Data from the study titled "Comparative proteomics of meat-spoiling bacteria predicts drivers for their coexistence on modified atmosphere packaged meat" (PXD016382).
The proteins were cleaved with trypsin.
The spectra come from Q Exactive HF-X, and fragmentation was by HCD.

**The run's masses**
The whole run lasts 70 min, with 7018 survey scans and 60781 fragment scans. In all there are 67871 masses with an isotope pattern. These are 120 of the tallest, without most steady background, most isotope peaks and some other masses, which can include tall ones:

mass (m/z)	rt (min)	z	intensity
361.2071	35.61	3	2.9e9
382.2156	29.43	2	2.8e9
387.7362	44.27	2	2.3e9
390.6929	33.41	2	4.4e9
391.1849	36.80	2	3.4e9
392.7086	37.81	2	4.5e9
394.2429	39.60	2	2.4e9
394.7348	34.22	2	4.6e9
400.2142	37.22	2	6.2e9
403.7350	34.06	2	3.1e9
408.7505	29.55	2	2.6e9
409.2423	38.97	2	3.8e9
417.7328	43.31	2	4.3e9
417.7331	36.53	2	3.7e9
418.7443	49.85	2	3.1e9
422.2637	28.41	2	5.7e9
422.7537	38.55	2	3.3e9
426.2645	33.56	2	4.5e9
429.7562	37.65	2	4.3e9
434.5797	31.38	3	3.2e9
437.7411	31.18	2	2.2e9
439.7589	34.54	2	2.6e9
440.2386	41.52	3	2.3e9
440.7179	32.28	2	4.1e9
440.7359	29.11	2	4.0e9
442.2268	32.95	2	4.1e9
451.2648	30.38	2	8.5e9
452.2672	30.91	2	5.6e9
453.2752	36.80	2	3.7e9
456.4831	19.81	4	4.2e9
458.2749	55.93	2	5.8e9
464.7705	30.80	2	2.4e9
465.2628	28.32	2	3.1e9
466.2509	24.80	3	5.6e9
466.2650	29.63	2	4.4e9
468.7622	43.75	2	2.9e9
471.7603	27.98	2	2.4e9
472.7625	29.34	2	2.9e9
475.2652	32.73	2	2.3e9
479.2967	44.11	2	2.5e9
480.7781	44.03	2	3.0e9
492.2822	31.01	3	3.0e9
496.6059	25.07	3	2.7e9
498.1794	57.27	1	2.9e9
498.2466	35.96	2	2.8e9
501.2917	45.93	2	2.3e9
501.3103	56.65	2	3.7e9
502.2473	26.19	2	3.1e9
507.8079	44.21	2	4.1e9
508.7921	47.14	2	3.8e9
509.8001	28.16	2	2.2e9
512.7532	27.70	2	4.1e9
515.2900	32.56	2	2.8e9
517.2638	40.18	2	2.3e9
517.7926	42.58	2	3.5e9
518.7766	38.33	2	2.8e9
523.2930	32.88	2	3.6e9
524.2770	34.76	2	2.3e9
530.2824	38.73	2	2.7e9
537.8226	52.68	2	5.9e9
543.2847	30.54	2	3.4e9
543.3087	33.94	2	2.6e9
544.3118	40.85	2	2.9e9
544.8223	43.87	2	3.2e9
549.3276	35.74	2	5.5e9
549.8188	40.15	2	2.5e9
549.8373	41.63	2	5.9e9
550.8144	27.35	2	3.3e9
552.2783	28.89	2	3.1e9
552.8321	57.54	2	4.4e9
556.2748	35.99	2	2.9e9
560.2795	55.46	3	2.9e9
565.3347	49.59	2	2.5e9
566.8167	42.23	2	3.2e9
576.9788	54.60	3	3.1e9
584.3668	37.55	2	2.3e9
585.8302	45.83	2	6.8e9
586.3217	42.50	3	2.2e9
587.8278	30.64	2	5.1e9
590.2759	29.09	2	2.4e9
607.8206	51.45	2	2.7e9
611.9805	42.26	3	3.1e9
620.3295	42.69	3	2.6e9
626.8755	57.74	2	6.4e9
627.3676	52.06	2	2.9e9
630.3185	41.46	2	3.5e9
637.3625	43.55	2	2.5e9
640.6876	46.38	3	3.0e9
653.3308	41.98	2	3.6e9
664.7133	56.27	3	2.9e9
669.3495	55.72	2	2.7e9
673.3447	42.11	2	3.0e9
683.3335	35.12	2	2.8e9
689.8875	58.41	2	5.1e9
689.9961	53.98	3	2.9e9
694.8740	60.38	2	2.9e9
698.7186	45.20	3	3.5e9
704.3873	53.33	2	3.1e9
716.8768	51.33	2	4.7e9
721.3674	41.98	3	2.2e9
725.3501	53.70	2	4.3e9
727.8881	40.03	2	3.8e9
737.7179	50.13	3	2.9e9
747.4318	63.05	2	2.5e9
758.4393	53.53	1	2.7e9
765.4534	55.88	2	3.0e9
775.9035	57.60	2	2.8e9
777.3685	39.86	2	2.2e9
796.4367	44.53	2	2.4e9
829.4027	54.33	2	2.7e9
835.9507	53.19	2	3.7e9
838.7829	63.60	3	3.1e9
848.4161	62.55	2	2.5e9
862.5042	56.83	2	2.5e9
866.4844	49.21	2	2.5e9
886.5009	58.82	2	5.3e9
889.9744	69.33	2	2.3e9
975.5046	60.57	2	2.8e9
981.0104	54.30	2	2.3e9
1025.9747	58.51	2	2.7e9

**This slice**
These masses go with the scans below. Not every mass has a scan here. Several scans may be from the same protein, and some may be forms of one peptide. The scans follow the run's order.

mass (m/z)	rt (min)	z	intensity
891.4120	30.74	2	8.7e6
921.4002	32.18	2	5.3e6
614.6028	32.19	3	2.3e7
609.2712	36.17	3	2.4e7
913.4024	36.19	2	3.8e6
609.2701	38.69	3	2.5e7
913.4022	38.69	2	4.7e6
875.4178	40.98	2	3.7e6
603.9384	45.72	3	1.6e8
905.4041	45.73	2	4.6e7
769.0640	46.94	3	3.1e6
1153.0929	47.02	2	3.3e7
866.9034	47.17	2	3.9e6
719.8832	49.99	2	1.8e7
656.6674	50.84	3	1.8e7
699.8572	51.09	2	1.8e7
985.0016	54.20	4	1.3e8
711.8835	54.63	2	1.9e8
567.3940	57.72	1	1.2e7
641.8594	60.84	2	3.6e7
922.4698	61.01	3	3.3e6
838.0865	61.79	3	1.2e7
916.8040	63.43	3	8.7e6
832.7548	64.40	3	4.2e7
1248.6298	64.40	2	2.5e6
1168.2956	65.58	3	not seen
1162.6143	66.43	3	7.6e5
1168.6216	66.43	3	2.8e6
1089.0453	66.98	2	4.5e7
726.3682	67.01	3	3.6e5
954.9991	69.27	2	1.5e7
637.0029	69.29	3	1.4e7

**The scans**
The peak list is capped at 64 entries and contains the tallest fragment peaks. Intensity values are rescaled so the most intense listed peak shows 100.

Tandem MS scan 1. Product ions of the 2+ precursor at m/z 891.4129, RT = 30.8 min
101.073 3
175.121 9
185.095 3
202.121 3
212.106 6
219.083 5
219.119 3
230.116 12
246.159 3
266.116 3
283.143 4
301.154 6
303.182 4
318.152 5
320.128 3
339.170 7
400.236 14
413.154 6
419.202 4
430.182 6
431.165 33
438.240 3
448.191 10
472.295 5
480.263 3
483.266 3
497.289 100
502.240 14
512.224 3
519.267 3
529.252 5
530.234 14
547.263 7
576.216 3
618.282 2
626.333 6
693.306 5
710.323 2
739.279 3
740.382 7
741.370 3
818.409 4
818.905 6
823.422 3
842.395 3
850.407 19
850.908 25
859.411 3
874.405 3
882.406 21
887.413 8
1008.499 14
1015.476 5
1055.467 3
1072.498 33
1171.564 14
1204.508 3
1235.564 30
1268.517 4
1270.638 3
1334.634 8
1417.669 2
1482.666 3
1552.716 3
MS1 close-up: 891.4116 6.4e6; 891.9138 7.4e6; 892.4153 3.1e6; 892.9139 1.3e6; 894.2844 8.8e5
Peak annotations:
175.121	y1 +R
246.159	y2 +A
303.182	y3 +G
400.236	y4 +P
497.289	y5 +P
626.333	y6 +E
740.382	y7 +N
887.413	y8 +M[+15.9949]
1015.476	y9 +Q
1072.498	y10 +G
1235.564	y11 +Y
618.282	y11 2+
1334.634	y12 +V
1552.716	y14 +AM[+15.9949]
230.116	b2 +QT
301.154	b3 +A
448.191	b4 +M[+15.9949]
547.263	b5 +V
710.323	b6 +Y
480.263	y5-NH3
823.422	y8-CH4SO
1008.499	y10-CH4SO
1055.467	y10-NH3
1171.564	y11-CH4SO
1270.638	y12-CH4SO
1417.669	y13-CH4SO
212.106	b2-H2O
283.143	b3-H2O
430.182	b4-H2O
431.165	b4-NH3
483.266	b5-CH4SO
529.252	b5-H2O
530.234	b5-NH3
693.306	b6-NH3
1268.517	b11-NH3
101.073	a1
202.121	a2
519.267	a5
859.411	precursor-CH4SO 2+
882.406	precursor-H2O 2+
219.083	int AM[+15.9949]
318.152	int AM[+15.9949]V
419.202	int TAM[+15.9949]V
Possible peptides:
  QTAM[+15.9949]VYGQM[+15.9949]NEPPGAR (confidence 99%)
Source protein: ATP synthase subunit beta (atpD, A0AB35FWI9)

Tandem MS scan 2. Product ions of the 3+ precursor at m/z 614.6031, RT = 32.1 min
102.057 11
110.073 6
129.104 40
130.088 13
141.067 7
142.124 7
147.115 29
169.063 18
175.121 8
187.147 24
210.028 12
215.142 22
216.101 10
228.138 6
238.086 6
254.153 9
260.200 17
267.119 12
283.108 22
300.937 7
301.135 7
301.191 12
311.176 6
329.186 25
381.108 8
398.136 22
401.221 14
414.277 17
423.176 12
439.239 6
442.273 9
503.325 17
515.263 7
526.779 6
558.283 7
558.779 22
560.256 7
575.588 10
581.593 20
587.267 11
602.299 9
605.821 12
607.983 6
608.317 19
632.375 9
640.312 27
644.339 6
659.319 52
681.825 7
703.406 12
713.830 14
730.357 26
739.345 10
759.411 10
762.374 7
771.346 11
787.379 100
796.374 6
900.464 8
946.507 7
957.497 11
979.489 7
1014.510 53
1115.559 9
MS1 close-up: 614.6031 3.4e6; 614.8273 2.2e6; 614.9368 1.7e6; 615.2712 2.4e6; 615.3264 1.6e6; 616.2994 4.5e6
Peak annotations:
147.115	y1 +K
260.200	y2 +L
503.325	y5 +SGV
632.375	y6 +E
703.406	y7 +A
979.489	y9 +EM[+15.9949]
558.779	y10 2+ +H
640.312	y11 2+ +Y
713.830	y12 2+ +M[+15.9949]
771.346	y13 2+ +D
129.104	y1-H2O
130.088	y1-NH3
526.779	y10-CH4SO 2+
739.345	y13-CH4SO 2+
169.063	b2-H2O
283.108	b3-H2O
398.136	b4-H2O
102.057	a1
110.073	Imm-H
Possible peptides:
  EGNDM[+15.9949]YHEM[+15.9949]AESGVLK (confidence 99%)
Source protein: ATP synthase subunit beta (atpD, A0AB35FWI9)
Another precursor seems to contribute: LTGGLGAGSNPER (2+), giving y1 175.121, b2 215.142, b4 329.186, y3 401.221, b5 442.273, y4 515.263, y5 602.299, y6 659.319, y7 730.357, y8 787.379, y9 900.464, y11 1014.510, y12 1115.559

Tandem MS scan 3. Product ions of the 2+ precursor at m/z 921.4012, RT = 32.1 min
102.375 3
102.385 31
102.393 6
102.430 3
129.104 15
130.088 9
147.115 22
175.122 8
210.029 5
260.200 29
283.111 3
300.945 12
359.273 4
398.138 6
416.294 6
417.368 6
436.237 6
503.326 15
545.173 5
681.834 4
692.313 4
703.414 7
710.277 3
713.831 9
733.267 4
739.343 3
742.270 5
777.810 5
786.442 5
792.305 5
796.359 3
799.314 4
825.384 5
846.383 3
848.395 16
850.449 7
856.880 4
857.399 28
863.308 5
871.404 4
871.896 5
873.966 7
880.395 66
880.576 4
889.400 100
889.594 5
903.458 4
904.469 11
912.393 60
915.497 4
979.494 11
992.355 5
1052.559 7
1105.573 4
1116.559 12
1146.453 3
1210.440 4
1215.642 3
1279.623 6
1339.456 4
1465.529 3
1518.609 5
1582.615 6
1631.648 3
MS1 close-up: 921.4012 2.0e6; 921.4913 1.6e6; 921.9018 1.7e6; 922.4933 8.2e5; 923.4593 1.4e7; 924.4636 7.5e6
Same neutral mass as scan 2, at another charge and at about the same time. The peaks in common include that scan's y1, y2, y5, y7, y9 and y12 2+.
Peak annotations:
147.115	y1 +K
260.200	y2 +L
359.273	y3 +V
416.294	y4 +G
503.326	y5 +S
703.414	y7 +AE
850.449	y8 +M[+15.9949]
979.494	y9 +E
1116.559	y10 +H
1279.623	y11 +Y
713.831	y12 2+ +M[+15.9949]
856.880	y15 2+ +GND
863.308	b7
992.355	b8 +E
1210.440	b10 +M[+15.9949]A
1339.456	b11 +E
742.270	b13 2+ +SG
1582.615	b14 +V
129.104	y1-H2O
130.088	y1-NH3
786.442	y8-CH4SO
915.497	y9-CH4SO
1052.559	y10-CH4SO
681.834	y12-CH4SO 2+
283.111	b3-H2O
398.138	b4-H2O
545.173	b5-H2O
799.314	b7-CH4SO
1465.529	b13-H2O
733.267	b13-H2O 2+
1518.609	b14-CH4SO
889.400	precursor-CH4SO 2+
912.393	precursor-H2O 2+
Possible peptides:
  EGNDM[+15.9949]YHEM[+15.9949]AESGVLK (confidence 99%)
Source protein: ATP synthase subunit beta (atpD, A0AB35FWI9)

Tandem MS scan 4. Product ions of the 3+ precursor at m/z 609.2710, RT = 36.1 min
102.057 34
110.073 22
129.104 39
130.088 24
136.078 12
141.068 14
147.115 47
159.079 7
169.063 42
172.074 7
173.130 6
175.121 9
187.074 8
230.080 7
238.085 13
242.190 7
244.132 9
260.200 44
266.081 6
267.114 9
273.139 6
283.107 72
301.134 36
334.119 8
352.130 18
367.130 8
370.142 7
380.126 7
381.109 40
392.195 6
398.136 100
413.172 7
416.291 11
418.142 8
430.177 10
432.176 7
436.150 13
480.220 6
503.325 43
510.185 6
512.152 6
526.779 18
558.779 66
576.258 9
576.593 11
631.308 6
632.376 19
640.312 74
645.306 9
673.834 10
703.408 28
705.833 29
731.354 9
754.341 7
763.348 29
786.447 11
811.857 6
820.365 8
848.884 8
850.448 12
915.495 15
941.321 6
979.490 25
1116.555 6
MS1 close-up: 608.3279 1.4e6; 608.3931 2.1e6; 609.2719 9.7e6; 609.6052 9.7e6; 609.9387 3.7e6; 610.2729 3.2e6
Compared with scan 2, the neutral mass is about 16.00 Da lighter. Recurring here: scan 2's y1, y2, y5, y6, y7, y9, y10 2+ and y11 2+. Moved by the same mass, divided by the ion's charge: scan 2's y12 2+ to 705.833, y13 2+ to 763.348.
Peak annotations:
147.115	y1 +K
260.200	y2 +L
416.291	y4 +GV
503.325	y5 +S
632.376	y6 +E
703.408	y7 +A
850.448	y8 +M[+15.9949]
979.490	y9 +E
1116.555	y10 +H
558.779	y10 2+
640.312	y11 2+ +Y
705.833	y12 2+ +M
763.348	y13 2+ +D
820.365	y14 2+ +N
848.884	y15 2+ +G
187.074	b2 +EG
129.104	y1-H2O
130.088	y1-NH3
242.190	y2-H2O
786.447	y8-CH4SO
915.495	y9-CH4SO
526.779	y10-CH4SO 2+
631.308	y11-H2O 2+
673.834	y12-CH4SO 2+
754.341	y13-H2O 2+
811.857	y14-NH3 2+
169.063	b2-H2O
283.107	b3-H2O
398.136	b4-H2O
102.057	a1
159.079	a2
172.074	int GN
230.080	int ND
244.132	int SGV
267.114	int HE
273.139	int YH-CO
301.134	int YH
418.142	int GNDM
430.177	int YHE
432.176	int MYH
110.073	Imm-H
136.078	Imm-Y
Possible peptides:
  EGNDMYHEM[+15.9949]AESGVLK (confidence 99%)
Source protein: ATP synthase subunit beta (atpD, A0AB35FWI9)

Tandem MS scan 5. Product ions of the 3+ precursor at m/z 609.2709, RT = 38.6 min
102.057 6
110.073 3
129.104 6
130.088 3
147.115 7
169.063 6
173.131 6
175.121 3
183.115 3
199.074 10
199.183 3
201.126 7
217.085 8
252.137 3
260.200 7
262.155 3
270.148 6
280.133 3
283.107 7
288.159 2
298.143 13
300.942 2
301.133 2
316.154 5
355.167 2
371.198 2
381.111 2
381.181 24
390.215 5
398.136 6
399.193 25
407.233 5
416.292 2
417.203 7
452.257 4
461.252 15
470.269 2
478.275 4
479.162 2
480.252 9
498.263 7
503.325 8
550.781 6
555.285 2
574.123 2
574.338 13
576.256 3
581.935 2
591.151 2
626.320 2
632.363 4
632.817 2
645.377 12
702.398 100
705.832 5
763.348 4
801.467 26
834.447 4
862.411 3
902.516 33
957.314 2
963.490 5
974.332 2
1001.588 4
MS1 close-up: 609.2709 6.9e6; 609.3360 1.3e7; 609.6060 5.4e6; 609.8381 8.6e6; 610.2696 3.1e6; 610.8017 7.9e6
Same precursor as scan 4, but 2 min later. A modification may sit on another residue here, which would move the fragments between the two sites. Shared peaks include scan 4's y1, y2, y4, y5, y6, y12 2+ and y13 2+.
Peak annotations:
147.115	y1 +K
260.200	y2 +L
416.292	y4 +GV
503.325	y5 +S
632.363	y6 +E
834.447	y8 +MA
963.490	y9 +E
550.781	y10 2+ +H
705.832	y12 2+ +M[+15.9949]Y
763.348	y13 2+ +D
129.104	y1-H2O
130.088	y1-NH3
169.063	b2-H2O
283.107	b3-H2O
398.136	b4-H2O
102.057	a1
110.073	Imm-H
Possible peptides:
  EGNDM[+15.9949]YHEMAESGVLK (confidence 99%)
Source protein: ATP synthase subunit beta (atpD, A0AB35FWI9)
Another precursor seems to contribute: ESVTVGAIAQSR (2+), giving y1 175.121, b2 217.085, y2 262.155, b3 316.154, y3 390.215, b4 417.203, y4 461.252, y5 574.338, y6 645.377, y7 702.398, y8 801.467, y9 902.516, y10 1001.588

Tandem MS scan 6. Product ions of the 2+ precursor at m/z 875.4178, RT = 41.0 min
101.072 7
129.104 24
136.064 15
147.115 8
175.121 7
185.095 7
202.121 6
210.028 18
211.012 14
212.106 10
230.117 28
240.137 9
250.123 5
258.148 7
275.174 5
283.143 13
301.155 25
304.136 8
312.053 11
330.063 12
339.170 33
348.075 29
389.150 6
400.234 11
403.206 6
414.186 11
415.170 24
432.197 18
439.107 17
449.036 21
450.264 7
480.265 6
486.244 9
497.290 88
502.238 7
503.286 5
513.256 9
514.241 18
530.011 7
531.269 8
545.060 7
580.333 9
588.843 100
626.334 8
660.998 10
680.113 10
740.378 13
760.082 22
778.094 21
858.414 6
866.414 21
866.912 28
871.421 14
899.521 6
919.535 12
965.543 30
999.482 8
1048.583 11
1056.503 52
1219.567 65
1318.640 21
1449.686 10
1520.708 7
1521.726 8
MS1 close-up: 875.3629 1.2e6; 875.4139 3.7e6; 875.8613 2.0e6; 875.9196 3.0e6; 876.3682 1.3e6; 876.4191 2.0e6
Against scan 1, the neutral mass is about 31.99 Da lighter. The peaks in common include scan 1's b2, b3, y1, y4, y5, y6 and y7. Shifted by that mass: scan 1's y14 to 1520.708.
Peak annotations:
175.121	y1 +R
400.234	y4 +PGA
497.290	y5 +P
626.334	y6 +E
740.378	y7 +N
871.421	y8 +M
999.482	y9 +Q
1056.503	y10 +G
1219.567	y11 +Y
1318.640	y12 +V
1449.686	y13 +M
1520.708	y14 +A
230.117	b2 +QT
301.155	b3 +A
432.197	b4 +M
531.269	b5 +V
480.265	y5-NH3
212.106	b2-H2O
283.143	b3-H2O
414.186	b4-H2O
415.170	b4-NH3
513.256	b5-H2O
514.241	b5-NH3
101.072	a1
202.121	a2
866.414	precursor-H2O 2+
866.912	precursor-NH3 2+
304.136	int TAM
403.206	int TAMV
Possible peptides:
  QTAMVYGQMNEPPGAR (confidence 99%)
Source protein: ATP synthase subunit beta (atpD, A0AB35FWI9)

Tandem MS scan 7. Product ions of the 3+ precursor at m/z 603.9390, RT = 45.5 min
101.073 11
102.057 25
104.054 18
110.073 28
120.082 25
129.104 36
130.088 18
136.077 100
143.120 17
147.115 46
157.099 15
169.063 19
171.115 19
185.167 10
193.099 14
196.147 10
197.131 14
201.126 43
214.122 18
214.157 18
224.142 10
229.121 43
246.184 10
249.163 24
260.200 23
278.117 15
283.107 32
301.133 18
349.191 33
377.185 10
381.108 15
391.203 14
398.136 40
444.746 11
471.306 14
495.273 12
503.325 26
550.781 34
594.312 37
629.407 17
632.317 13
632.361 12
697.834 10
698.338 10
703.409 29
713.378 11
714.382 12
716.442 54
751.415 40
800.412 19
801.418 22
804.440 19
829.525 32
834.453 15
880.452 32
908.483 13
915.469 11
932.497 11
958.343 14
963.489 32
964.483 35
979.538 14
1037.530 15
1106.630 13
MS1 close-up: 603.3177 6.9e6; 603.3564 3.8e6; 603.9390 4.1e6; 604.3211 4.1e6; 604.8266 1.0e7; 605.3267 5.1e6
Compared with scan 5, this peptide measures about 16.00 Da lighter. Shared peaks include that scan's y1, y2, y5, y6, y8, y9 and y10 2+. Shifted by that mass, divided by the ion's charge: scan 5's y12 2+ to 697.834.
Peak annotations:
147.115	y1 +K
260.200	y2 +L
503.325	y5 +SGV
632.361	y6 +E
703.409	y7 +A
834.453	y8 +M
963.489	y9 +E
550.781	y10 2+ +H
632.317	y11 2+ +Y
697.834	y12 2+ +M
129.104	y1-H2O
130.088	y1-NH3
169.063	b2-H2O
283.107	b3-H2O
398.136	b4-H2O
958.343	b8-H2O
102.057	a1
104.054	Imm-M
110.073	Imm-H
136.077	Imm-Y
698.338	y12 2+ isotope
Possible peptides:
  EGNDMYHEMAESGVLK (confidence 99%)
Source protein: ATP synthase subunit beta (atpD, A0AB35FWI9)
Another precursor seems to contribute: VGGYLSGNVIVK (2+), giving b2 157.099, b3 214.122, y2 246.184, b4 377.185, y6 629.407, y7 716.442, y8 829.525, y11 1106.630

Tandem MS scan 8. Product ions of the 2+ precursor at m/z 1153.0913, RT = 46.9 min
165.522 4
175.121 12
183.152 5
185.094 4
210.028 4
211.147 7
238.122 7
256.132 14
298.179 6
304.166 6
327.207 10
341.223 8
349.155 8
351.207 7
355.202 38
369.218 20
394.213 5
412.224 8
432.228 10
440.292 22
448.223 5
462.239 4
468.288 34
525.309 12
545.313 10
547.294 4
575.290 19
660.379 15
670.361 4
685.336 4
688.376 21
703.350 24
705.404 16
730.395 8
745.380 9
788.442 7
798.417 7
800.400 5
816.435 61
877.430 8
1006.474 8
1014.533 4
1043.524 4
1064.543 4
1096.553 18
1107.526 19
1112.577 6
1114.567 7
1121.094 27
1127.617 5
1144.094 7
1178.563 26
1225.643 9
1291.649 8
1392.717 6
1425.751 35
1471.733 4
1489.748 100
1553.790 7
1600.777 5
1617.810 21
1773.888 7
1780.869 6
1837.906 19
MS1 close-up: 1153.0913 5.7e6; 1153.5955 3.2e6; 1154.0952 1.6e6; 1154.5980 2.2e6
Peak annotations:
175.121	y1 +R
304.166	y2 +E
432.228	y3 +Q
545.313	y4 +L
730.395	y6 +GQ
877.430	y7 +M[+15.9949]
1006.474	y8 +E
1107.526	y9 +T
1178.563	y10 +A
1291.649	y11 +L
1489.748	y13 +PT
745.380	y13 2+
1617.810	y14 +Q
1780.869	y15 +Y
1837.906	y16 +G
1096.553	y20 2+
211.147	b2 +IP
298.179	b3 +S
369.218	b4 +A
468.288	b5 +V
525.309	b6 +G
688.376	b7 +Y
816.435	b8 +Q
1014.533	b10 +PT
1127.617	b11 +L
1043.524	y9-CH4SO
1114.567	y10-CH4SO
1425.751	y13-CH4SO
1471.733	y13-H2O
1600.777	y14-NH3
800.400	y14-H2O 2+
351.207	b4-H2O
670.361	b7-H2O
798.417	b8-H2O
183.152	a2
341.223	a4
440.292	a5
660.379	a7
788.442	a8
1121.094	precursor-CH4SO 2+
1144.094	precursor-H2O 2+
185.094	int PS
238.122	int PSA-H2O
256.132	int PSA
349.155	int GYQ
355.202	int PSAV
412.224	int PSAVG
448.223	int VGYQ
575.290	int PSAVGY
Possible peptides:
  IPSAVGYQPTLATEM[+15.9949]GQLQER (confidence 99%)
Source protein: ATP synthase subunit beta (atpD, A0AB35FWI9)

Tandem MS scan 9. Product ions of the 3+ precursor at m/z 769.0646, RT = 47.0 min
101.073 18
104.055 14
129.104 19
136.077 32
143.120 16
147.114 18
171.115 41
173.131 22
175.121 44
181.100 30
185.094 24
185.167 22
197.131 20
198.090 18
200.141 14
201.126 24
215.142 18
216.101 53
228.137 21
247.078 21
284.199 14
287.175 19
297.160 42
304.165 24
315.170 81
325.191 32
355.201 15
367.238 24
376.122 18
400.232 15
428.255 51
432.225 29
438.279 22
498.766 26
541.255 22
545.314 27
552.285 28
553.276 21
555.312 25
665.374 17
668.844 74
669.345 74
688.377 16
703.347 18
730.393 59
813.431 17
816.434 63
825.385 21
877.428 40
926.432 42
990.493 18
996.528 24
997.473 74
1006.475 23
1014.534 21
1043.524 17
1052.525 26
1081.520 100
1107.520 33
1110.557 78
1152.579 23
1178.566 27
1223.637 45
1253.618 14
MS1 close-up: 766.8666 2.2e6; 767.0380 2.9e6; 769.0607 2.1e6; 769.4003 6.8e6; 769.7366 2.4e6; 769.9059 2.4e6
The same neutral mass as scan 8, at another charge and at about the same time. The peaks in common include that scan's y2, y3, y4, y6, y7, y8, y9 and y10.
Peak annotations:
175.121	y1 +R
304.165	y2 +E
432.225	y3 +Q
545.314	y4 +L
730.393	y6 +GQ
877.428	y7 +M[+15.9949]
1006.475	y8 +E
1107.520	y9 +T
1178.566	y10 +A
688.377	b7
816.434	b8 +Q
1014.534	b10 +PT
813.431	y7-CH4SO
1043.524	y9-CH4SO
996.528	b10-H2O
228.137	int AVG
315.170	int SAVG
355.201	int PSAV
101.073	Imm-Q
104.055	Imm-M
136.077	Imm-Y
Possible peptides:
  IPSAVGYQPTLATEM[+15.9949]GQLQER (confidence 99%)
Source protein: ATP synthase subunit beta (atpD, A0AB35FWI9)

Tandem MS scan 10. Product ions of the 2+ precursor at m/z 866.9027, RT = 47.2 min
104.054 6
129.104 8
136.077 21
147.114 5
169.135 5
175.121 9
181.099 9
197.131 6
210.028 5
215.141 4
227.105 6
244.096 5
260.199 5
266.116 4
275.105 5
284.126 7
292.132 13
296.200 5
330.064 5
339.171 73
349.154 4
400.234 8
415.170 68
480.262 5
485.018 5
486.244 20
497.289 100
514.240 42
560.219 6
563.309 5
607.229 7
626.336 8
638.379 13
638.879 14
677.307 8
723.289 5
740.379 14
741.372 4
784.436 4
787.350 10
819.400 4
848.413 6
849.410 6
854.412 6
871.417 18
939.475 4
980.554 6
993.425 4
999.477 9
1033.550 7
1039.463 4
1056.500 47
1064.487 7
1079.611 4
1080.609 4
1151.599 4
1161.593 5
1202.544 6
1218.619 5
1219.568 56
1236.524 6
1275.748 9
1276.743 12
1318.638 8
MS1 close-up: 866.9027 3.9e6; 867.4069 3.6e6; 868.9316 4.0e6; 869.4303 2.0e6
Relative to scan 6, this peptide measures about 17.03 Da lighter. Recurring here: scan 6's y5, y6, y7, y8, y9, y10, y11 and y12. Moved by the same mass: that scan's b3 to 284.126, b4 to 415.170, b5 to 514.240.
Peak annotations:
175.121	y1 +R
400.234	y4 +PGA
497.289	y5 +P
626.336	y6 +E
740.379	y7 +N
871.417	y8 +M
999.477	y9 +Q
1056.500	y10 +G
1219.568	y11 +Y
1318.638	y12 +V
284.126	b3 +[-17.0265]-QTA
415.170	b4 +M
514.240	b5 +V
677.307	b6 +Y
993.425	b9 +GQM
1236.524	b11 +NE
480.262	y5-NH3
1039.463	y10-NH3
1202.544	y11-NH3
266.116	b3-H2O
486.244	a5
227.105	int EP
244.096	int NE
349.154	int YGQ
104.054	Imm-M
136.077	Imm-Y
Possible peptides:
  [-17.0265]-QTAMVYGQMNEPPGAR (confidence 99%)
Source protein: ATP synthase subunit beta (atpD, A0AB35FWI9)

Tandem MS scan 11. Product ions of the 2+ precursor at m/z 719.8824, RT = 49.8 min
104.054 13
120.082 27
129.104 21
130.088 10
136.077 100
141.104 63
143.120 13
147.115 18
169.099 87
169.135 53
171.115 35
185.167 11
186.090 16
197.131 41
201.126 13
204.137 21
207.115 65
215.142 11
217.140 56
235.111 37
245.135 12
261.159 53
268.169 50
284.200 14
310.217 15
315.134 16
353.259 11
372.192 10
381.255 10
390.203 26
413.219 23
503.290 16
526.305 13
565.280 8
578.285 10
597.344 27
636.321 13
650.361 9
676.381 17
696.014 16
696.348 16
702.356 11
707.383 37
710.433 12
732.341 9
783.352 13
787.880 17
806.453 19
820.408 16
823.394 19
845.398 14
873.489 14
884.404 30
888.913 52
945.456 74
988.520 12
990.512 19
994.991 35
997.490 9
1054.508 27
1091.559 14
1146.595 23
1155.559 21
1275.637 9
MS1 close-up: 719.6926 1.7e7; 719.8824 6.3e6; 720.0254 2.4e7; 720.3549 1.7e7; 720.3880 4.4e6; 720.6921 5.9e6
Peak annotations:
565.280	y4
636.321	y5 +A
783.352	y6 +M[+15.9949]
884.404	y7 +T
997.490	y8 +L
1054.508	y9 +G
1155.559	y10 +T
578.285	y10 2+
171.115	b2 +VA
284.200	b3 +L
820.408	y7-CH4SO
990.512	y9-CH4SO
1091.559	y10-CH4SO
143.120	a2
104.054	Imm-M
120.082	Imm-F
Possible peptides:
  VALTGLTM[+15.9949]AENFR (confidence 90%)
Source protein: ATP synthase subunit beta (atpD, A0AB35FWI9)
Another precursor seems to contribute: YAGQEVSFEGTDYLALHEK (3+), giving y1 147.115, b2 235.111, y3 413.219, y4 526.305, y5 597.344, y6 710.433, y7 873.489, y8 988.520, y10 1146.595, y11 1275.637

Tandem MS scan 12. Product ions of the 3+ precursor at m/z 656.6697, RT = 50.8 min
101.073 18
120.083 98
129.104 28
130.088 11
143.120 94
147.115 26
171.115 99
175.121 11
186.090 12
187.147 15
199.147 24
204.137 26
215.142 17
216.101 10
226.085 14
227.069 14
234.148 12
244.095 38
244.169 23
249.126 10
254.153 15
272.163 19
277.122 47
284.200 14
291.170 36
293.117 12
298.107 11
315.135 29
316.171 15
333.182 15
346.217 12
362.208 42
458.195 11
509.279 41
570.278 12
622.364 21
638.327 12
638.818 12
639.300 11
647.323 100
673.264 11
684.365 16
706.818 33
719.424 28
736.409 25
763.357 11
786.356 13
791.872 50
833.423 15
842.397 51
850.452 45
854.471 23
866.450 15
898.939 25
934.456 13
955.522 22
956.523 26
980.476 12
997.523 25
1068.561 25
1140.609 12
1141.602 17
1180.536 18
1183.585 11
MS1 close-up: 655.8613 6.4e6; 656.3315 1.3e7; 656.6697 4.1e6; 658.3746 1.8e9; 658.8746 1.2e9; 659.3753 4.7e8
Peak annotations:
147.115	y1 +K
204.137	y2 +G
333.182	y3 +E
1180.536	y10
706.818	y12 2+ +TM
763.357	y13 2+ +L
791.872	y14 2+ +G
842.397	y15 2+ +T
898.939	y16 2+ +L
934.456	y17 2+ +A
171.115	b2 +VA
284.200	b3 +L
129.104	y1-H2O
130.088	y1-NH3
143.120	a2
254.153	int LTG-H2O
272.163	int LTG
315.135	int AEN
120.083	Imm-F
Possible peptides:
  VALTGLTMAENFRDDEGK selected as M+1 (confidence 99%)
Source protein: ATP synthase subunit beta (atpD, A0AB35FWI9)

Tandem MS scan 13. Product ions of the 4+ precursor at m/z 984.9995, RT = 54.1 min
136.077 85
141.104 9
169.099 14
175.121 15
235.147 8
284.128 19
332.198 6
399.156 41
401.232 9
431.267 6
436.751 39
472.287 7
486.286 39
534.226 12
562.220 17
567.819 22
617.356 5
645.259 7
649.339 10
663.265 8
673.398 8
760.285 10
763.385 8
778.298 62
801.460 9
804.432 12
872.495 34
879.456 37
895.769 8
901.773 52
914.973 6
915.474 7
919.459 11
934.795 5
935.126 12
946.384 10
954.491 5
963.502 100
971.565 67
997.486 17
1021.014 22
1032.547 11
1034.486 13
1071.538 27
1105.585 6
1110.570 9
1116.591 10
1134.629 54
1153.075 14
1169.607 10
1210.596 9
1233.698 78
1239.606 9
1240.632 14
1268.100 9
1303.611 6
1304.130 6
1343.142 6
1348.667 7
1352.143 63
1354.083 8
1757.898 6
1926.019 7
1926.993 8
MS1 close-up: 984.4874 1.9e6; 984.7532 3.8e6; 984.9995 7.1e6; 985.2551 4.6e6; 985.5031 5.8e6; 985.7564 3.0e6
Peak annotations:
175.121	y1 +R
804.432	y7
919.459	y8 +D
1032.547	y9 +L
1169.607	y10 +H
1757.898	y16
879.456	y16 2+
914.973	y17 2+ +A
963.502	y18 2+ +P
1021.014	y19 2+ +D
1071.538	y20 2+ +T
1153.075	y21 2+ +Y
1210.596	y22 2+ +D
1268.100	y23 2+ +D
1303.611	y24 2+ +A
1352.143	y25 2+ +P
901.773	y25 3+
934.795	y26 3+ +V
673.398	b7
801.460	b8 +Q
401.232	b8 2+
872.495	b9 +A
436.751	b9 2+
971.565	b10 +V
486.286	b10 2+
1134.629	b11 +Y
567.819	b11 2+
1233.698	b12 +V
617.356	b12 2+
1348.667	b26 2+
954.491	y18-H2O 2+
1343.142	y25-H2O 2+
169.099	b2-NH3
997.486	b19-NH3 2+
284.128	int PAD
399.156	int PADD
562.220	int PADDY
136.077	Imm-Y
915.474	y17 2+ isotope
935.126	y26 3+ isotope
Possible peptides:
  KGSVTSIQAVYVPADDYTDPAPATTFAHLDATTNLER selected as M+1 (confidence 99%)
Source protein: ATP synthase subunit beta (atpD, A0AB35FWI9)

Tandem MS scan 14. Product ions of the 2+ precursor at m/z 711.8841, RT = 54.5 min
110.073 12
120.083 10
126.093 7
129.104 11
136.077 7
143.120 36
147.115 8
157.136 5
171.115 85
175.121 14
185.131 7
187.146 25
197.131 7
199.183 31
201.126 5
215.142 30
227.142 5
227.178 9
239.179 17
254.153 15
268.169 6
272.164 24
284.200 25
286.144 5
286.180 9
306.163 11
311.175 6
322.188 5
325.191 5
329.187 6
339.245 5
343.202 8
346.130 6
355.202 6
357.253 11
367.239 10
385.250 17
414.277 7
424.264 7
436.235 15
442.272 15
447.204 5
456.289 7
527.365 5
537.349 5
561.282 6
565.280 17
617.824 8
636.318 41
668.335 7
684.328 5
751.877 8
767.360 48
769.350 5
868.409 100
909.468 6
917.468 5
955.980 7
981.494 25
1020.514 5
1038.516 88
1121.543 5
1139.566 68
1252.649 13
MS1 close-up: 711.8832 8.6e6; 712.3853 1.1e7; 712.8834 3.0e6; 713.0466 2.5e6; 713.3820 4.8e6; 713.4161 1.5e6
Against scan 11, this peptide measures about 16.00 Da lighter. The peaks in common include that scan's b2, b3, y4 and y5. Shifted by that mass: scan 11's y6 to 767.360, y7 to 868.409, y8 to 981.494, y9 to 1038.516, y10 to 1139.566.
Peak annotations:
175.121	y1 +R
322.188	y2 +F
436.235	y3 +N
565.280	y4 +E
636.318	y5 +A
767.360	y6 +M
868.409	y7 +T
981.494	y8 +L
1038.516	y9 +G
1139.566	y10 +T
1252.649	y11 +L
171.115	b2 +VA
284.200	b3 +L
385.250	b4 +T
442.272	b5 +G
1020.514	y9-H2O
561.282	y10-H2O 2+
617.824	y11-H2O 2+
367.239	b4-H2O
424.264	b5-H2O
537.349	b6-H2O
143.120	a2
357.253	a4
414.277	a5
157.136	int AL-CO
185.131	int AL
187.146	int LT-CO
197.131	int LT-H2O
215.142	int LT
254.153	int LTG-H2O
268.169	int ALT-H2O
272.164	int LTG
286.180	int ALT
343.202	int ALTG
120.083	Imm-F
Possible peptides:
  VALTGLTMAENFR (confidence 99%)
Source protein: ATP synthase subunit beta (atpD, A0AB35FWI9)

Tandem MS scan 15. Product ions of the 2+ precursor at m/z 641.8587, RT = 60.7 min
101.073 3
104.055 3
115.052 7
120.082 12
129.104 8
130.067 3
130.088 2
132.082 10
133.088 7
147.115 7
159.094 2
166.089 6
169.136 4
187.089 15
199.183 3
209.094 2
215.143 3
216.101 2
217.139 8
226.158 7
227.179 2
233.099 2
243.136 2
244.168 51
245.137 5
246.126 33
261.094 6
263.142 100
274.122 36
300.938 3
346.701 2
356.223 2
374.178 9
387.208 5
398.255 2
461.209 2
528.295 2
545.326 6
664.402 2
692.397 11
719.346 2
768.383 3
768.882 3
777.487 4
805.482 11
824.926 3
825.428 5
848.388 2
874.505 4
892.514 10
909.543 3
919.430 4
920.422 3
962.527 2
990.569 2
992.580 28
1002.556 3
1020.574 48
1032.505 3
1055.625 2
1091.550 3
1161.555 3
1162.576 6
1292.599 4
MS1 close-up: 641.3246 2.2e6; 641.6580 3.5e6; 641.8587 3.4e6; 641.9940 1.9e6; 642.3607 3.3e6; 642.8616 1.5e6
Peak annotations:
166.089	y1 +F
263.142	y2 +P
398.255	b3 +RIQ
545.326	b4 +F
692.397	b5 +F
346.701	b5 2+
805.482	b6 +L
892.514	b7 +S
1020.574	b8 +Q
374.178	y3-NH3
461.209	y4-NH3
528.295	b4-NH3
874.505	b7-H2O
1002.556	b8-H2O
664.402	a5
777.487	a6
992.580	a8
216.101	int SQ
101.073	Imm-Q
120.082	Imm-F
Possible peptides:
  RIQFFLSQPF (confidence 99%)
Source protein: ATP synthase subunit beta (atpD, A0AB35FWI9)

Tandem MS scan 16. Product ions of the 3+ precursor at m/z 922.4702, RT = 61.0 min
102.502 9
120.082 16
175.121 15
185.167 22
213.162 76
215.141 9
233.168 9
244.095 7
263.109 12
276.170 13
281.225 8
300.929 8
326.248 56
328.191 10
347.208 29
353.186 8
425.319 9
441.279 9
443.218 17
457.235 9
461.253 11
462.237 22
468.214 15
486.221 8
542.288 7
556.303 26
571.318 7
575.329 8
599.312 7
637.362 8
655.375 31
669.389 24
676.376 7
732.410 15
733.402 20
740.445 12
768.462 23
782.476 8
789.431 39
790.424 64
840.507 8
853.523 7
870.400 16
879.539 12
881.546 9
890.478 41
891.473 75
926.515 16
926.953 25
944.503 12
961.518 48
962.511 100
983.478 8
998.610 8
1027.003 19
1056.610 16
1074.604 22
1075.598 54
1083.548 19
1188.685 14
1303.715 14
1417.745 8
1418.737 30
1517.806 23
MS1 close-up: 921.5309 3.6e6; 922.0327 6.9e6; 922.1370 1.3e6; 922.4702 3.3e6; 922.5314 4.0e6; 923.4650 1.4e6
Peak annotations:
175.121	y1 +R
870.400	y15 2+
926.953	y16 2+ +L
983.478	y17 2+ +I
1027.003	y18 2+ +S
1083.548	y19 2+ +I
486.221	b4
599.312	b5 +I
353.186	b3-H2O
468.214	b4-H2O
215.141	a2
571.318	a5
Possible peptides:
  ELQDIISILGM[+15.9949]DELSDEEKTTVNR selected as M+1 (confidence 90%)
Source protein: ATP synthase subunit beta (atpD, A0AB35FWI9)

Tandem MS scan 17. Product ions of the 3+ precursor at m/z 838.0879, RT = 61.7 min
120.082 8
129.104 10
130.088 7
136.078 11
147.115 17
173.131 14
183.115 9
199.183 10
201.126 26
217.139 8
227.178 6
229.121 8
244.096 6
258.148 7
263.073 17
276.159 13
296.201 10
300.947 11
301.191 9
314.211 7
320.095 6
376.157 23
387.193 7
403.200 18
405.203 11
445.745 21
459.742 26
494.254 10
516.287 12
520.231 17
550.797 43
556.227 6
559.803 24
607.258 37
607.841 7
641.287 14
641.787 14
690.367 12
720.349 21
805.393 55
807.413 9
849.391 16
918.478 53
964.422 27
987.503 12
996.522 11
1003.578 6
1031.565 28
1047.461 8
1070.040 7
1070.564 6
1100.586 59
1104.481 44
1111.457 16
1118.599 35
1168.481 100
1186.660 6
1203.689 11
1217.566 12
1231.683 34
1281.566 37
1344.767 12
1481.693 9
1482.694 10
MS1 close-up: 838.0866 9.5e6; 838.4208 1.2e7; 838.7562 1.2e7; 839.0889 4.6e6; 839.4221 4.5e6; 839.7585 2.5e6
Peak annotations:
147.115	y1 +K
276.159	y2 +E
405.203	y3 +E
520.231	y4 +D
607.258	y5 +S
720.349	y6 +L
849.391	y7 +E
964.422	y8 +D
1111.457	y9 +M[+15.9949]
1168.481	y10 +G
1281.566	y11 +L
641.287	y11 2+
1481.693	y13 +SI
690.367	b5
805.393	b6 +D
403.200	b6 2+
918.478	b7 +I
459.742	b7 2+
1031.565	b8 +I
516.287	b8 2+
1118.599	b9 +S
559.803	b9 2+
1231.683	b10 +I
1344.767	b11 +L
129.104	y1-H2O
130.088	y1-NH3
258.148	y2-H2O
387.193	y3-H2O
1047.461	y9-CH4SO
1104.481	y10-CH4SO
1217.566	y11-CH4SO
1100.586	b9-H2O
550.797	b9-H2O 2+
1203.689	a10
173.131	int IS-CO
183.115	int IS-H2O
199.183	int II-CO
201.126	int IS
227.178	int II
229.121	int DI
244.096	int QD
263.073	int M[+15.9949]D
296.201	int IIS-H2O
314.211	int IIS
320.095	int GM[+15.9949]D
136.078	Imm-Y
641.787	y11 2+ isotope
1482.694	y13 isotope
Possible peptides:
  YRELQDIISILGM[+15.9949]DELSDEEK (confidence 99%)
Source protein: ATP synthase subunit beta (atpD, A0AB35FWI9)

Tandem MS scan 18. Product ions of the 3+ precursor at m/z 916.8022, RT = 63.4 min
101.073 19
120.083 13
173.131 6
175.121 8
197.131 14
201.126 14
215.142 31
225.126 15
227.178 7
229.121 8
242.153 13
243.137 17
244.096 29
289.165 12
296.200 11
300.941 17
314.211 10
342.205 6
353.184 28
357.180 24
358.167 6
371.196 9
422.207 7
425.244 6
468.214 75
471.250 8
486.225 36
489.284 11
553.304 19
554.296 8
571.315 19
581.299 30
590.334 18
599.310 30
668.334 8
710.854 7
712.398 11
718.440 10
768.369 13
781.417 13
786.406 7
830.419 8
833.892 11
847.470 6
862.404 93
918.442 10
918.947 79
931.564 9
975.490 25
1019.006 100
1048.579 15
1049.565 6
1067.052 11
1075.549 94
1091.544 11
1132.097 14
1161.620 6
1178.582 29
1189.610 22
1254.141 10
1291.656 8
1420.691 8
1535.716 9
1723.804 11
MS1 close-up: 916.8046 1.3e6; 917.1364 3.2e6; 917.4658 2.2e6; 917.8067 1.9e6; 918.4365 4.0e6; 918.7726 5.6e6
Peak annotations:
175.121	y1 +R
289.165	y2 +N
489.284	y4 +TV
590.334	y5 +T
847.470	y7 +EK
1091.544	y9 +DE
1178.582	y10 +S
1291.656	y11 +L
710.854	y12 2+ +E
768.369	y13 2+ +D
833.892	y14 2+ +M
1723.804	y15 +G
862.404	y15 2+
918.947	y16 2+ +L
975.490	y17 2+ +I
1019.006	y18 2+ +S
1075.549	y19 2+ +I
1132.097	y20 2+ +I
1189.610	y21 2+ +D
243.137	b2 +EL
371.196	b3 +Q
486.225	b4 +D
599.310	b5 +I
712.398	b6 +I
225.126	b2-H2O
353.184	b3-H2O
468.214	b4-H2O
581.299	b5-H2O
781.417	b7-H2O
215.142	a2
571.315	a5
173.131	int IS-CO
201.126	int IS
227.178	int II
229.121	int DI
242.153	int LQ
244.096	int QD
296.200	int IIS-H2O
314.211	int IIS
342.205	int DII
357.180	int LQD
358.167	int DEL
101.073	Imm-Q
Possible peptides:
  ELQDIISILGMDELSDEEKTTVNR (confidence 99%)
Source protein: ATP synthase subunit beta (atpD, A0AB35FWI9)

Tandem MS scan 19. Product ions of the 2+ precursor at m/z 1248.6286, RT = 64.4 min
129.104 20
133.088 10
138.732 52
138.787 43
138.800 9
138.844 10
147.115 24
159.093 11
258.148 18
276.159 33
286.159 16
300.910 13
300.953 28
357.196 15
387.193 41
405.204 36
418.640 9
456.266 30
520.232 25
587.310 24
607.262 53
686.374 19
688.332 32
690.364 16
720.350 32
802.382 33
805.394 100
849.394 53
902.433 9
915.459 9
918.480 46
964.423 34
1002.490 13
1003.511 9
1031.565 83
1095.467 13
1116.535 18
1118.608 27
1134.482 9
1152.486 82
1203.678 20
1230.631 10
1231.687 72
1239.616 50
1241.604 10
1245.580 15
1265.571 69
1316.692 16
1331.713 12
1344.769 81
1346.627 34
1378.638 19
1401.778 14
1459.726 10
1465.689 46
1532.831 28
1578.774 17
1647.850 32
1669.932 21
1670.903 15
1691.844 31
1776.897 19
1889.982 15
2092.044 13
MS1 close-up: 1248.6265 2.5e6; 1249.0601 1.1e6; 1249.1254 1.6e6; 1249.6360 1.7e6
Compared with scan 17, the neutral mass is about 16.00 Da lighter. Recurring here: that scan's y1, y2, y3, y4, y5, y6, y7 and y8. Moved by the same mass: scan 17's y9 to 1095.467, y10 to 1152.486, y11 to 1265.571, y13 to 1465.689.
Peak annotations:
147.115	y1 +K
276.159	y2 +E
405.204	y3 +E
520.232	y4 +D
607.262	y5 +S
720.350	y6 +L
849.394	y7 +E
964.423	y8 +D
1095.467	y9 +M
1152.486	y10 +G
1265.571	y11 +L
1465.689	y13 +SI
1578.774	y14 +I
690.364	b5
805.394	b6 +D
918.480	b7 +I
1031.565	b8 +I
1118.608	b9 +S
1231.687	b10 +I
1344.769	b11 +L
1401.778	b12 +G
1532.831	b13 +M
1647.850	b14 +D
1776.897	b15 +E
1889.982	b16 +L
2092.044	b18 +SD
129.104	y1-H2O
258.148	y2-H2O
387.193	y3-H2O
1134.482	y10-H2O
1239.616	precursor-H2O 2+
Possible peptides:
  YRELQDIISILGMDELSDEEK (confidence 99%)
Source protein: ATP synthase subunit beta (atpD, A0AB35FWI9)

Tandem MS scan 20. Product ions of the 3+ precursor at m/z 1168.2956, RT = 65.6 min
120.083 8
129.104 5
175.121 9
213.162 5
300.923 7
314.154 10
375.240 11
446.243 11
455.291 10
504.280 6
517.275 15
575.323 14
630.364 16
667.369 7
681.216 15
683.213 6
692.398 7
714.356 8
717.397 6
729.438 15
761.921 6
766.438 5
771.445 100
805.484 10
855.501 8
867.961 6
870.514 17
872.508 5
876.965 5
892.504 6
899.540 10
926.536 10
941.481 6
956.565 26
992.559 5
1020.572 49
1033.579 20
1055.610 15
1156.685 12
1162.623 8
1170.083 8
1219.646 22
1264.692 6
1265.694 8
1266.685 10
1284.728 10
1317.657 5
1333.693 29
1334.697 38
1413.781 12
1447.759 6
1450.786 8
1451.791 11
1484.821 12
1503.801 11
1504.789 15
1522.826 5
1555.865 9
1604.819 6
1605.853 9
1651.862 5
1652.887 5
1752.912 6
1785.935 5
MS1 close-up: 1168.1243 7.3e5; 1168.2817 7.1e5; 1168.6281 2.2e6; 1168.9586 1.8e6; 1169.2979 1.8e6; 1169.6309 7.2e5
Relative to scan 15, this peptide measures about 2220.16 Da heavier. The peaks in common include scan 15's b5, b6, b7 and b8.
Peak annotations:
175.121	y1 +R
375.240	y3 +TV
504.280	y4 +E
575.323	y5 +A
771.445	y7 +PV
870.514	y8 +V
1033.579	y9 +Y
1162.623	y10 +E
1219.646	y11 +G
1333.693	y12 +N
1503.801	y14 +GI
1604.819	y15 +T
692.398	b5
805.484	b6 +L
892.504	b7 +S
1020.572	b8 +Q
1264.692	b10 +PF
1450.786	b12 +SV
1334.697	b11-NH3
667.369	b11-H2O 2+
717.397	b12-NH3 2+
1504.789	b13-NH3
867.961	b15-NH3 2+
941.481	b16-NH3 2+
120.083	Imm-F
1265.694	b10 isotope
1451.791	b12 isotope
Possible peptides:
  RIQFFLSQPFSVAETFTGINGEYVPVAETVR (confidence 90%)
Source protein: ATP synthase subunit beta (atpD, A0AB35FWI9)

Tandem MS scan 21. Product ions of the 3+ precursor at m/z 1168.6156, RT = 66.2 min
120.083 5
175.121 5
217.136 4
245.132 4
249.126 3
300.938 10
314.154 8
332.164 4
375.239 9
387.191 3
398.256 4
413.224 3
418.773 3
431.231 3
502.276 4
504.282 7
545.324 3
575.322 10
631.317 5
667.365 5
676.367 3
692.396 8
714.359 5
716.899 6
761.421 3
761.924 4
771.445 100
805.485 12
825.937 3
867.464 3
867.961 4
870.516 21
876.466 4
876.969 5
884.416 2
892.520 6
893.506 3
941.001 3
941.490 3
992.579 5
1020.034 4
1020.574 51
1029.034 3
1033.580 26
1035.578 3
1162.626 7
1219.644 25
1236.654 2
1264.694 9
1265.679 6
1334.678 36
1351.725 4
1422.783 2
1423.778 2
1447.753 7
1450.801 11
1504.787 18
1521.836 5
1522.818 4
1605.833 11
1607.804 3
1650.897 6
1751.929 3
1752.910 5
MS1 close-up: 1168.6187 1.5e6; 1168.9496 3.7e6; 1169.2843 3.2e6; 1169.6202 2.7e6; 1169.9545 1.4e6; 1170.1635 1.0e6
Against scan 20, this peptide measures about 0.96 Da heavier. Recurring here: that scan's y3, y4, y5, y7, y8, y9, y10 and y11. Moved by the same mass: that scan's y12 to 1334.678, y14 to 1504.787.
Peak annotations:
175.121	y1 +R
375.239	y3 +TV
504.282	y4 +E
575.322	y5 +A
771.445	y7 +PV
870.516	y8 +V
1033.580	y9 +Y
1162.626	y10 +E
1219.644	y11 +G
1334.678	y12 +N[+0.9840]
1447.753	y13 +I
1504.787	y14 +G
1605.833	y15 +T
1752.910	y16 +F
398.256	b3 +RIQ
545.324	b4 +F
692.396	b5 +F
805.485	b6 +L
892.520	b7 +S
1020.574	b8 +Q
1264.694	b10 +PF
1351.725	b11 +S
676.367	b11 2+
1450.801	b12 +V
1521.836	b13 +A
761.421	b13 2+
1650.897	b14 +E
825.937	b14 2+
1751.929	b15 +T
876.466	b15 2+
1029.034	b18 2+ +FTG
502.276	b8-NH3 2+
667.365	b11-H2O 2+
716.899	b12-H2O 2+
867.464	b15-H2O 2+
867.961	b15-NH3 2+
941.001	b16-H2O 2+
941.490	b16-NH3 2+
1020.034	b18-H2O 2+
992.579	a8
217.136	int PF-CO
245.132	int PF
249.126	int TF
314.154	int PFS-H2O
332.164	int PFS
387.191	int SVAE
431.231	int PFSV
631.317	int PFSVAE
120.083	Imm-F
761.924	b13 2+ isotope
876.969	b15 2+ isotope
Possible peptides:
  RIQFFLSQPFSVAETFTGIN[+0.9840]GEYVPVAETVR (confidence 99%)
Source protein: ATP synthase subunit beta (atpD, A0AB35FWI9)

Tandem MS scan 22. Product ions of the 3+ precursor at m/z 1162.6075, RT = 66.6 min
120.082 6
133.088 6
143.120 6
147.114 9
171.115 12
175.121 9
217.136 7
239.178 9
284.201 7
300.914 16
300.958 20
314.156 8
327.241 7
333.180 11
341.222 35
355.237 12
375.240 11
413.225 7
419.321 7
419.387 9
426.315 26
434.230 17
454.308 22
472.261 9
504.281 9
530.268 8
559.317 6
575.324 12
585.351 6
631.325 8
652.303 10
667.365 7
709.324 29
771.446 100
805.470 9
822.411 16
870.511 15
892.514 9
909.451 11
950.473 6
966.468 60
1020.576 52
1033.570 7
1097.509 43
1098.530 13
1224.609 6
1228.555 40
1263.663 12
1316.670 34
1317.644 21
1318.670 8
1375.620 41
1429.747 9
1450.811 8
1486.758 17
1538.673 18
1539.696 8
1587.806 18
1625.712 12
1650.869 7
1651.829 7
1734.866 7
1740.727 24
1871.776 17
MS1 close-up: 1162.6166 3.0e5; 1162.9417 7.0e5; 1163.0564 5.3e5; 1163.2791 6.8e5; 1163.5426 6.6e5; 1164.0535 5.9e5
Compared with scan 20, the neutral mass is about 17.06 Da lighter. The peaks in common include that scan's b12, y1, y3, y4, y5, y7, y8 and y9. Shifted by that mass: scan 20's y14 to 1486.758.
Peak annotations:
175.121	y1 +R
375.240	y3 +TV
504.281	y4 +E
575.324	y5 +A
771.446	y7 +PV
870.511	y8 +V
1033.570	y9 +Y
1316.670	y12 +N[-17.0265]GE
1429.747	y13 +I
1486.758	y14 +G
1587.806	y15 +T
1734.866	y16 +F
805.470	b6
892.514	b7 +S
1020.576	b8 +Q
559.317	b9 2+ +P
1450.811	b12 +FSV
1650.869	b14 +AE
909.451	y17-H2O 2+
1224.609	y23-H2O 2+
667.365	b11-H2O 2+
120.082	Imm-F
Possible peptides:
  RIQFFLSQPFSVAETFTGIN[-17.0265]GEYVPVAETVR (confidence 70%)
Source protein: ATP synthase subunit beta (atpD, A0AB35FWI9), if the peptide is right

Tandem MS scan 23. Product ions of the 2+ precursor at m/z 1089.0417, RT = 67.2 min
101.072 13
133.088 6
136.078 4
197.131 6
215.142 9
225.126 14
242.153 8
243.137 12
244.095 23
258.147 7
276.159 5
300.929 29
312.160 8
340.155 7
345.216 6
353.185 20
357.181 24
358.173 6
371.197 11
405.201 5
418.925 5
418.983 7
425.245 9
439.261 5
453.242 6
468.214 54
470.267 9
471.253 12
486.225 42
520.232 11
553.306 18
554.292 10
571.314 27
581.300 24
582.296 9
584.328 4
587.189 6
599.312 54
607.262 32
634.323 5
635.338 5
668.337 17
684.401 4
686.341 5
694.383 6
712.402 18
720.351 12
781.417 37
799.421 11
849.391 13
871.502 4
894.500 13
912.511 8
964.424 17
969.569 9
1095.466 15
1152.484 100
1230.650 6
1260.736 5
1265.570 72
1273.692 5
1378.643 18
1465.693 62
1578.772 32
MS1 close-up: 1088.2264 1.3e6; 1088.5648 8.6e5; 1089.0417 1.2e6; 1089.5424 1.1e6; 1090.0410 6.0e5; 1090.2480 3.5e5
Against scan 19, the neutral mass is about 319.17 Da lighter. Recurring here: that scan's y6, y7, y8, y9, y10, y11, y13 and y14. Moved by the same mass: scan 19's b5 to 371.197 (b3 here), b6 to 486.225 (b4 here), b7 to 599.312 (b5 here), b8 to 712.402 (b6 here), b9 to 799.421 (b7 here).
Peak annotations:
276.159	y2 +EK
405.201	y3 +E
520.232	y4 +D
607.262	y5 +S
720.351	y6 +L
849.391	y7 +E
964.424	y8 +D
1095.466	y9 +M
1152.484	y10 +G
1265.570	y11 +L
1378.643	y12 +I
1465.693	y13 +S
1578.772	y14 +I
243.137	b2 +EL
371.197	b3 +Q
486.225	b4 +D
599.312	b5 +I
712.402	b6 +I
799.421	b7 +S
912.511	b8 +I
258.147	y2-H2O
225.126	b2-H2O
353.185	b3-H2O
468.214	b4-H2O
581.300	b5-H2O
694.383	b6-H2O
781.417	b7-H2O
894.500	b8-H2O
215.142	a2
571.314	a5
684.401	a6
242.153	int LQ
244.095	int QD
357.181	int LQD
470.267	int LQDI
101.072	Imm-Q
Possible peptides:
  ELQDIISILGMDELSDEEK (confidence 99%)
Source protein: ATP synthase subunit beta (atpD, A0AB35FWI9)

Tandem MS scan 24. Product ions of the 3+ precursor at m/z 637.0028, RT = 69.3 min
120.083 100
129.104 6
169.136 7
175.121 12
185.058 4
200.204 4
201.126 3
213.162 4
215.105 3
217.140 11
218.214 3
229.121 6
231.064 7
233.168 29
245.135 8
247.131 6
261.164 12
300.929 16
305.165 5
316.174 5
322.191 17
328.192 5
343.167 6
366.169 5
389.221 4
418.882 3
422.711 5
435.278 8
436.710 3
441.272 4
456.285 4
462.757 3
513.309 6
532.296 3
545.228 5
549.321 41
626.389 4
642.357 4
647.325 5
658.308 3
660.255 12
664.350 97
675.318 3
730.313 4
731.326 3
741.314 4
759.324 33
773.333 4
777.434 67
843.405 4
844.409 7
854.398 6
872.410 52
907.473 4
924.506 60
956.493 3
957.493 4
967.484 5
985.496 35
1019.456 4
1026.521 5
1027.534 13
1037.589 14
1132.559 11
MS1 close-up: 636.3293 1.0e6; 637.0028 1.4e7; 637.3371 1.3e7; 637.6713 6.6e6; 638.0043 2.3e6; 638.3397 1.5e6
Peak annotations:
175.121	y1 +R
322.191	y2 +F
435.278	y3 +I
549.321	y4 +N
664.350	y5 +D
777.434	y6 +I
389.221	y6 2+
924.506	y7 +F
462.757	y7 2+
1037.589	y8 +L
231.064	b2 +DD
545.228	b5 +EGK
660.255	b6 +D
759.324	b7 +V
872.410	b8 +L
436.710	b8 2+
985.496	b9 +L
1132.559	b10 +F
305.165	y2-NH3
532.296	y4-NH3
647.325	y5-NH3
907.473	y7-NH3
741.314	b7-H2O
854.398	b8-H2O
967.484	b9-H2O
731.326	a7
844.409	a8
201.126	int ID-CO
213.162	int VL
215.105	int DV
229.121	int ID
233.168	int LF-CO
261.164	int LF
328.192	int DVL
343.167	int IDN
456.285	int KDVL
120.083	Imm-F
Possible peptides:
  DDEGKDVLLFIDNIFR (confidence 99%)
Source protein: ATP synthase subunit beta (atpD, A0AB35FWI9)

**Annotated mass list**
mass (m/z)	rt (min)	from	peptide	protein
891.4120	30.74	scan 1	QTAM[+15.9949]VYGQM[+15.9949]NEPPGAR	atpD
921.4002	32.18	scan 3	EGNDM[+15.9949]YHEM[+15.9949]AESGVLK	atpD
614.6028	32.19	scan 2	EGNDM[+15.9949]YHEM[+15.9949]AESGVLK	atpD
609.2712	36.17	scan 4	EGNDMYHEM[+15.9949]AESGVLK	atpD
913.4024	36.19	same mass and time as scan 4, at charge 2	EGNDMYHEM[+15.9949]AESGVLK	atpD
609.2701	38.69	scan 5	EGNDM[+15.9949]YHEMAESGVLK	atpD
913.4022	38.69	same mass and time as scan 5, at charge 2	EGNDM[+15.9949]YHEMAESGVLK	atpD
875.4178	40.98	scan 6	QTAMVYGQMNEPPGAR	atpD
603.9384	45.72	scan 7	EGNDMYHEMAESGVLK	atpD
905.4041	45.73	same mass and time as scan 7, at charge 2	EGNDMYHEMAESGVLK	atpD
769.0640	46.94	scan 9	IPSAVGYQPTLATEM[+15.9949]GQLQER	atpD
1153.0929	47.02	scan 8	IPSAVGYQPTLATEM[+15.9949]GQLQER	atpD
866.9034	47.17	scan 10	[-17.0265]-QTAMVYGQMNEPPGAR	atpD
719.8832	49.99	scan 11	VALTGLTM[+15.9949]AENFR	atpD
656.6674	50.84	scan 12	VALTGLTMAENFRDDEGK selected as M+1	atpD
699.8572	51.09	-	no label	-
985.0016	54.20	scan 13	KGSVTSIQAVYVPADDYTDPAPATTFAHLDATTNLER selected as M+1	atpD
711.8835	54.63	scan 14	VALTGLTMAENFR	atpD
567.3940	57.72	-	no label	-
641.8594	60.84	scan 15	RIQFFLSQPF	atpD
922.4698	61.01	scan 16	ELQDIISILGM[+15.9949]DELSDEEKTTVNR selected as M+1	atpD
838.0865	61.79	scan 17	YRELQDIISILGM[+15.9949]DELSDEEK	atpD
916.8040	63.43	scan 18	ELQDIISILGMDELSDEEKTTVNR	atpD
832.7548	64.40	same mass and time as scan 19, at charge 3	YRELQDIISILGMDELSDEEK	atpD
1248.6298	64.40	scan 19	YRELQDIISILGMDELSDEEK	atpD
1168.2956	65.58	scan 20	RIQFFLSQPFSVAETFTGINGEYVPVAETVR	atpD
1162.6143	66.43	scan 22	RIQFFLSQPFSVAETFTGIN[-17.0265]GEYVPVAETVR (uncertain)	atpD, if the peptide is right
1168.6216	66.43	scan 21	RIQFFLSQPFSVAETFTGIN[+0.9840]GEYVPVAETVR	atpD
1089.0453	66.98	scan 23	ELQDIISILGMDELSDEEK	atpD
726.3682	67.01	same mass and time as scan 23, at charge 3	ELQDIISILGMDELSDEEK	atpD
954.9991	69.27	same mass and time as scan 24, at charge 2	DDEGKDVLLFIDNIFR	atpD
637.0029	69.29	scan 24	DDEGKDVLLFIDNIFR	atpD

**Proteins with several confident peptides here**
- Scans 1, 2, 3, 4, 5, 6, 7, 8, 9, 10, 11, 12, 13, 14, 15, 16, 17, 18, 19, 20, 21, 23 and 24: 12 peptides of ATP synthase subunit beta (atpD, A0AB35FWI9). These scans cover residues 189-220, 223-251, 266-286, 292-328, 372-397 and 400-430 of its 466 residues. Scan 22 may belong here too.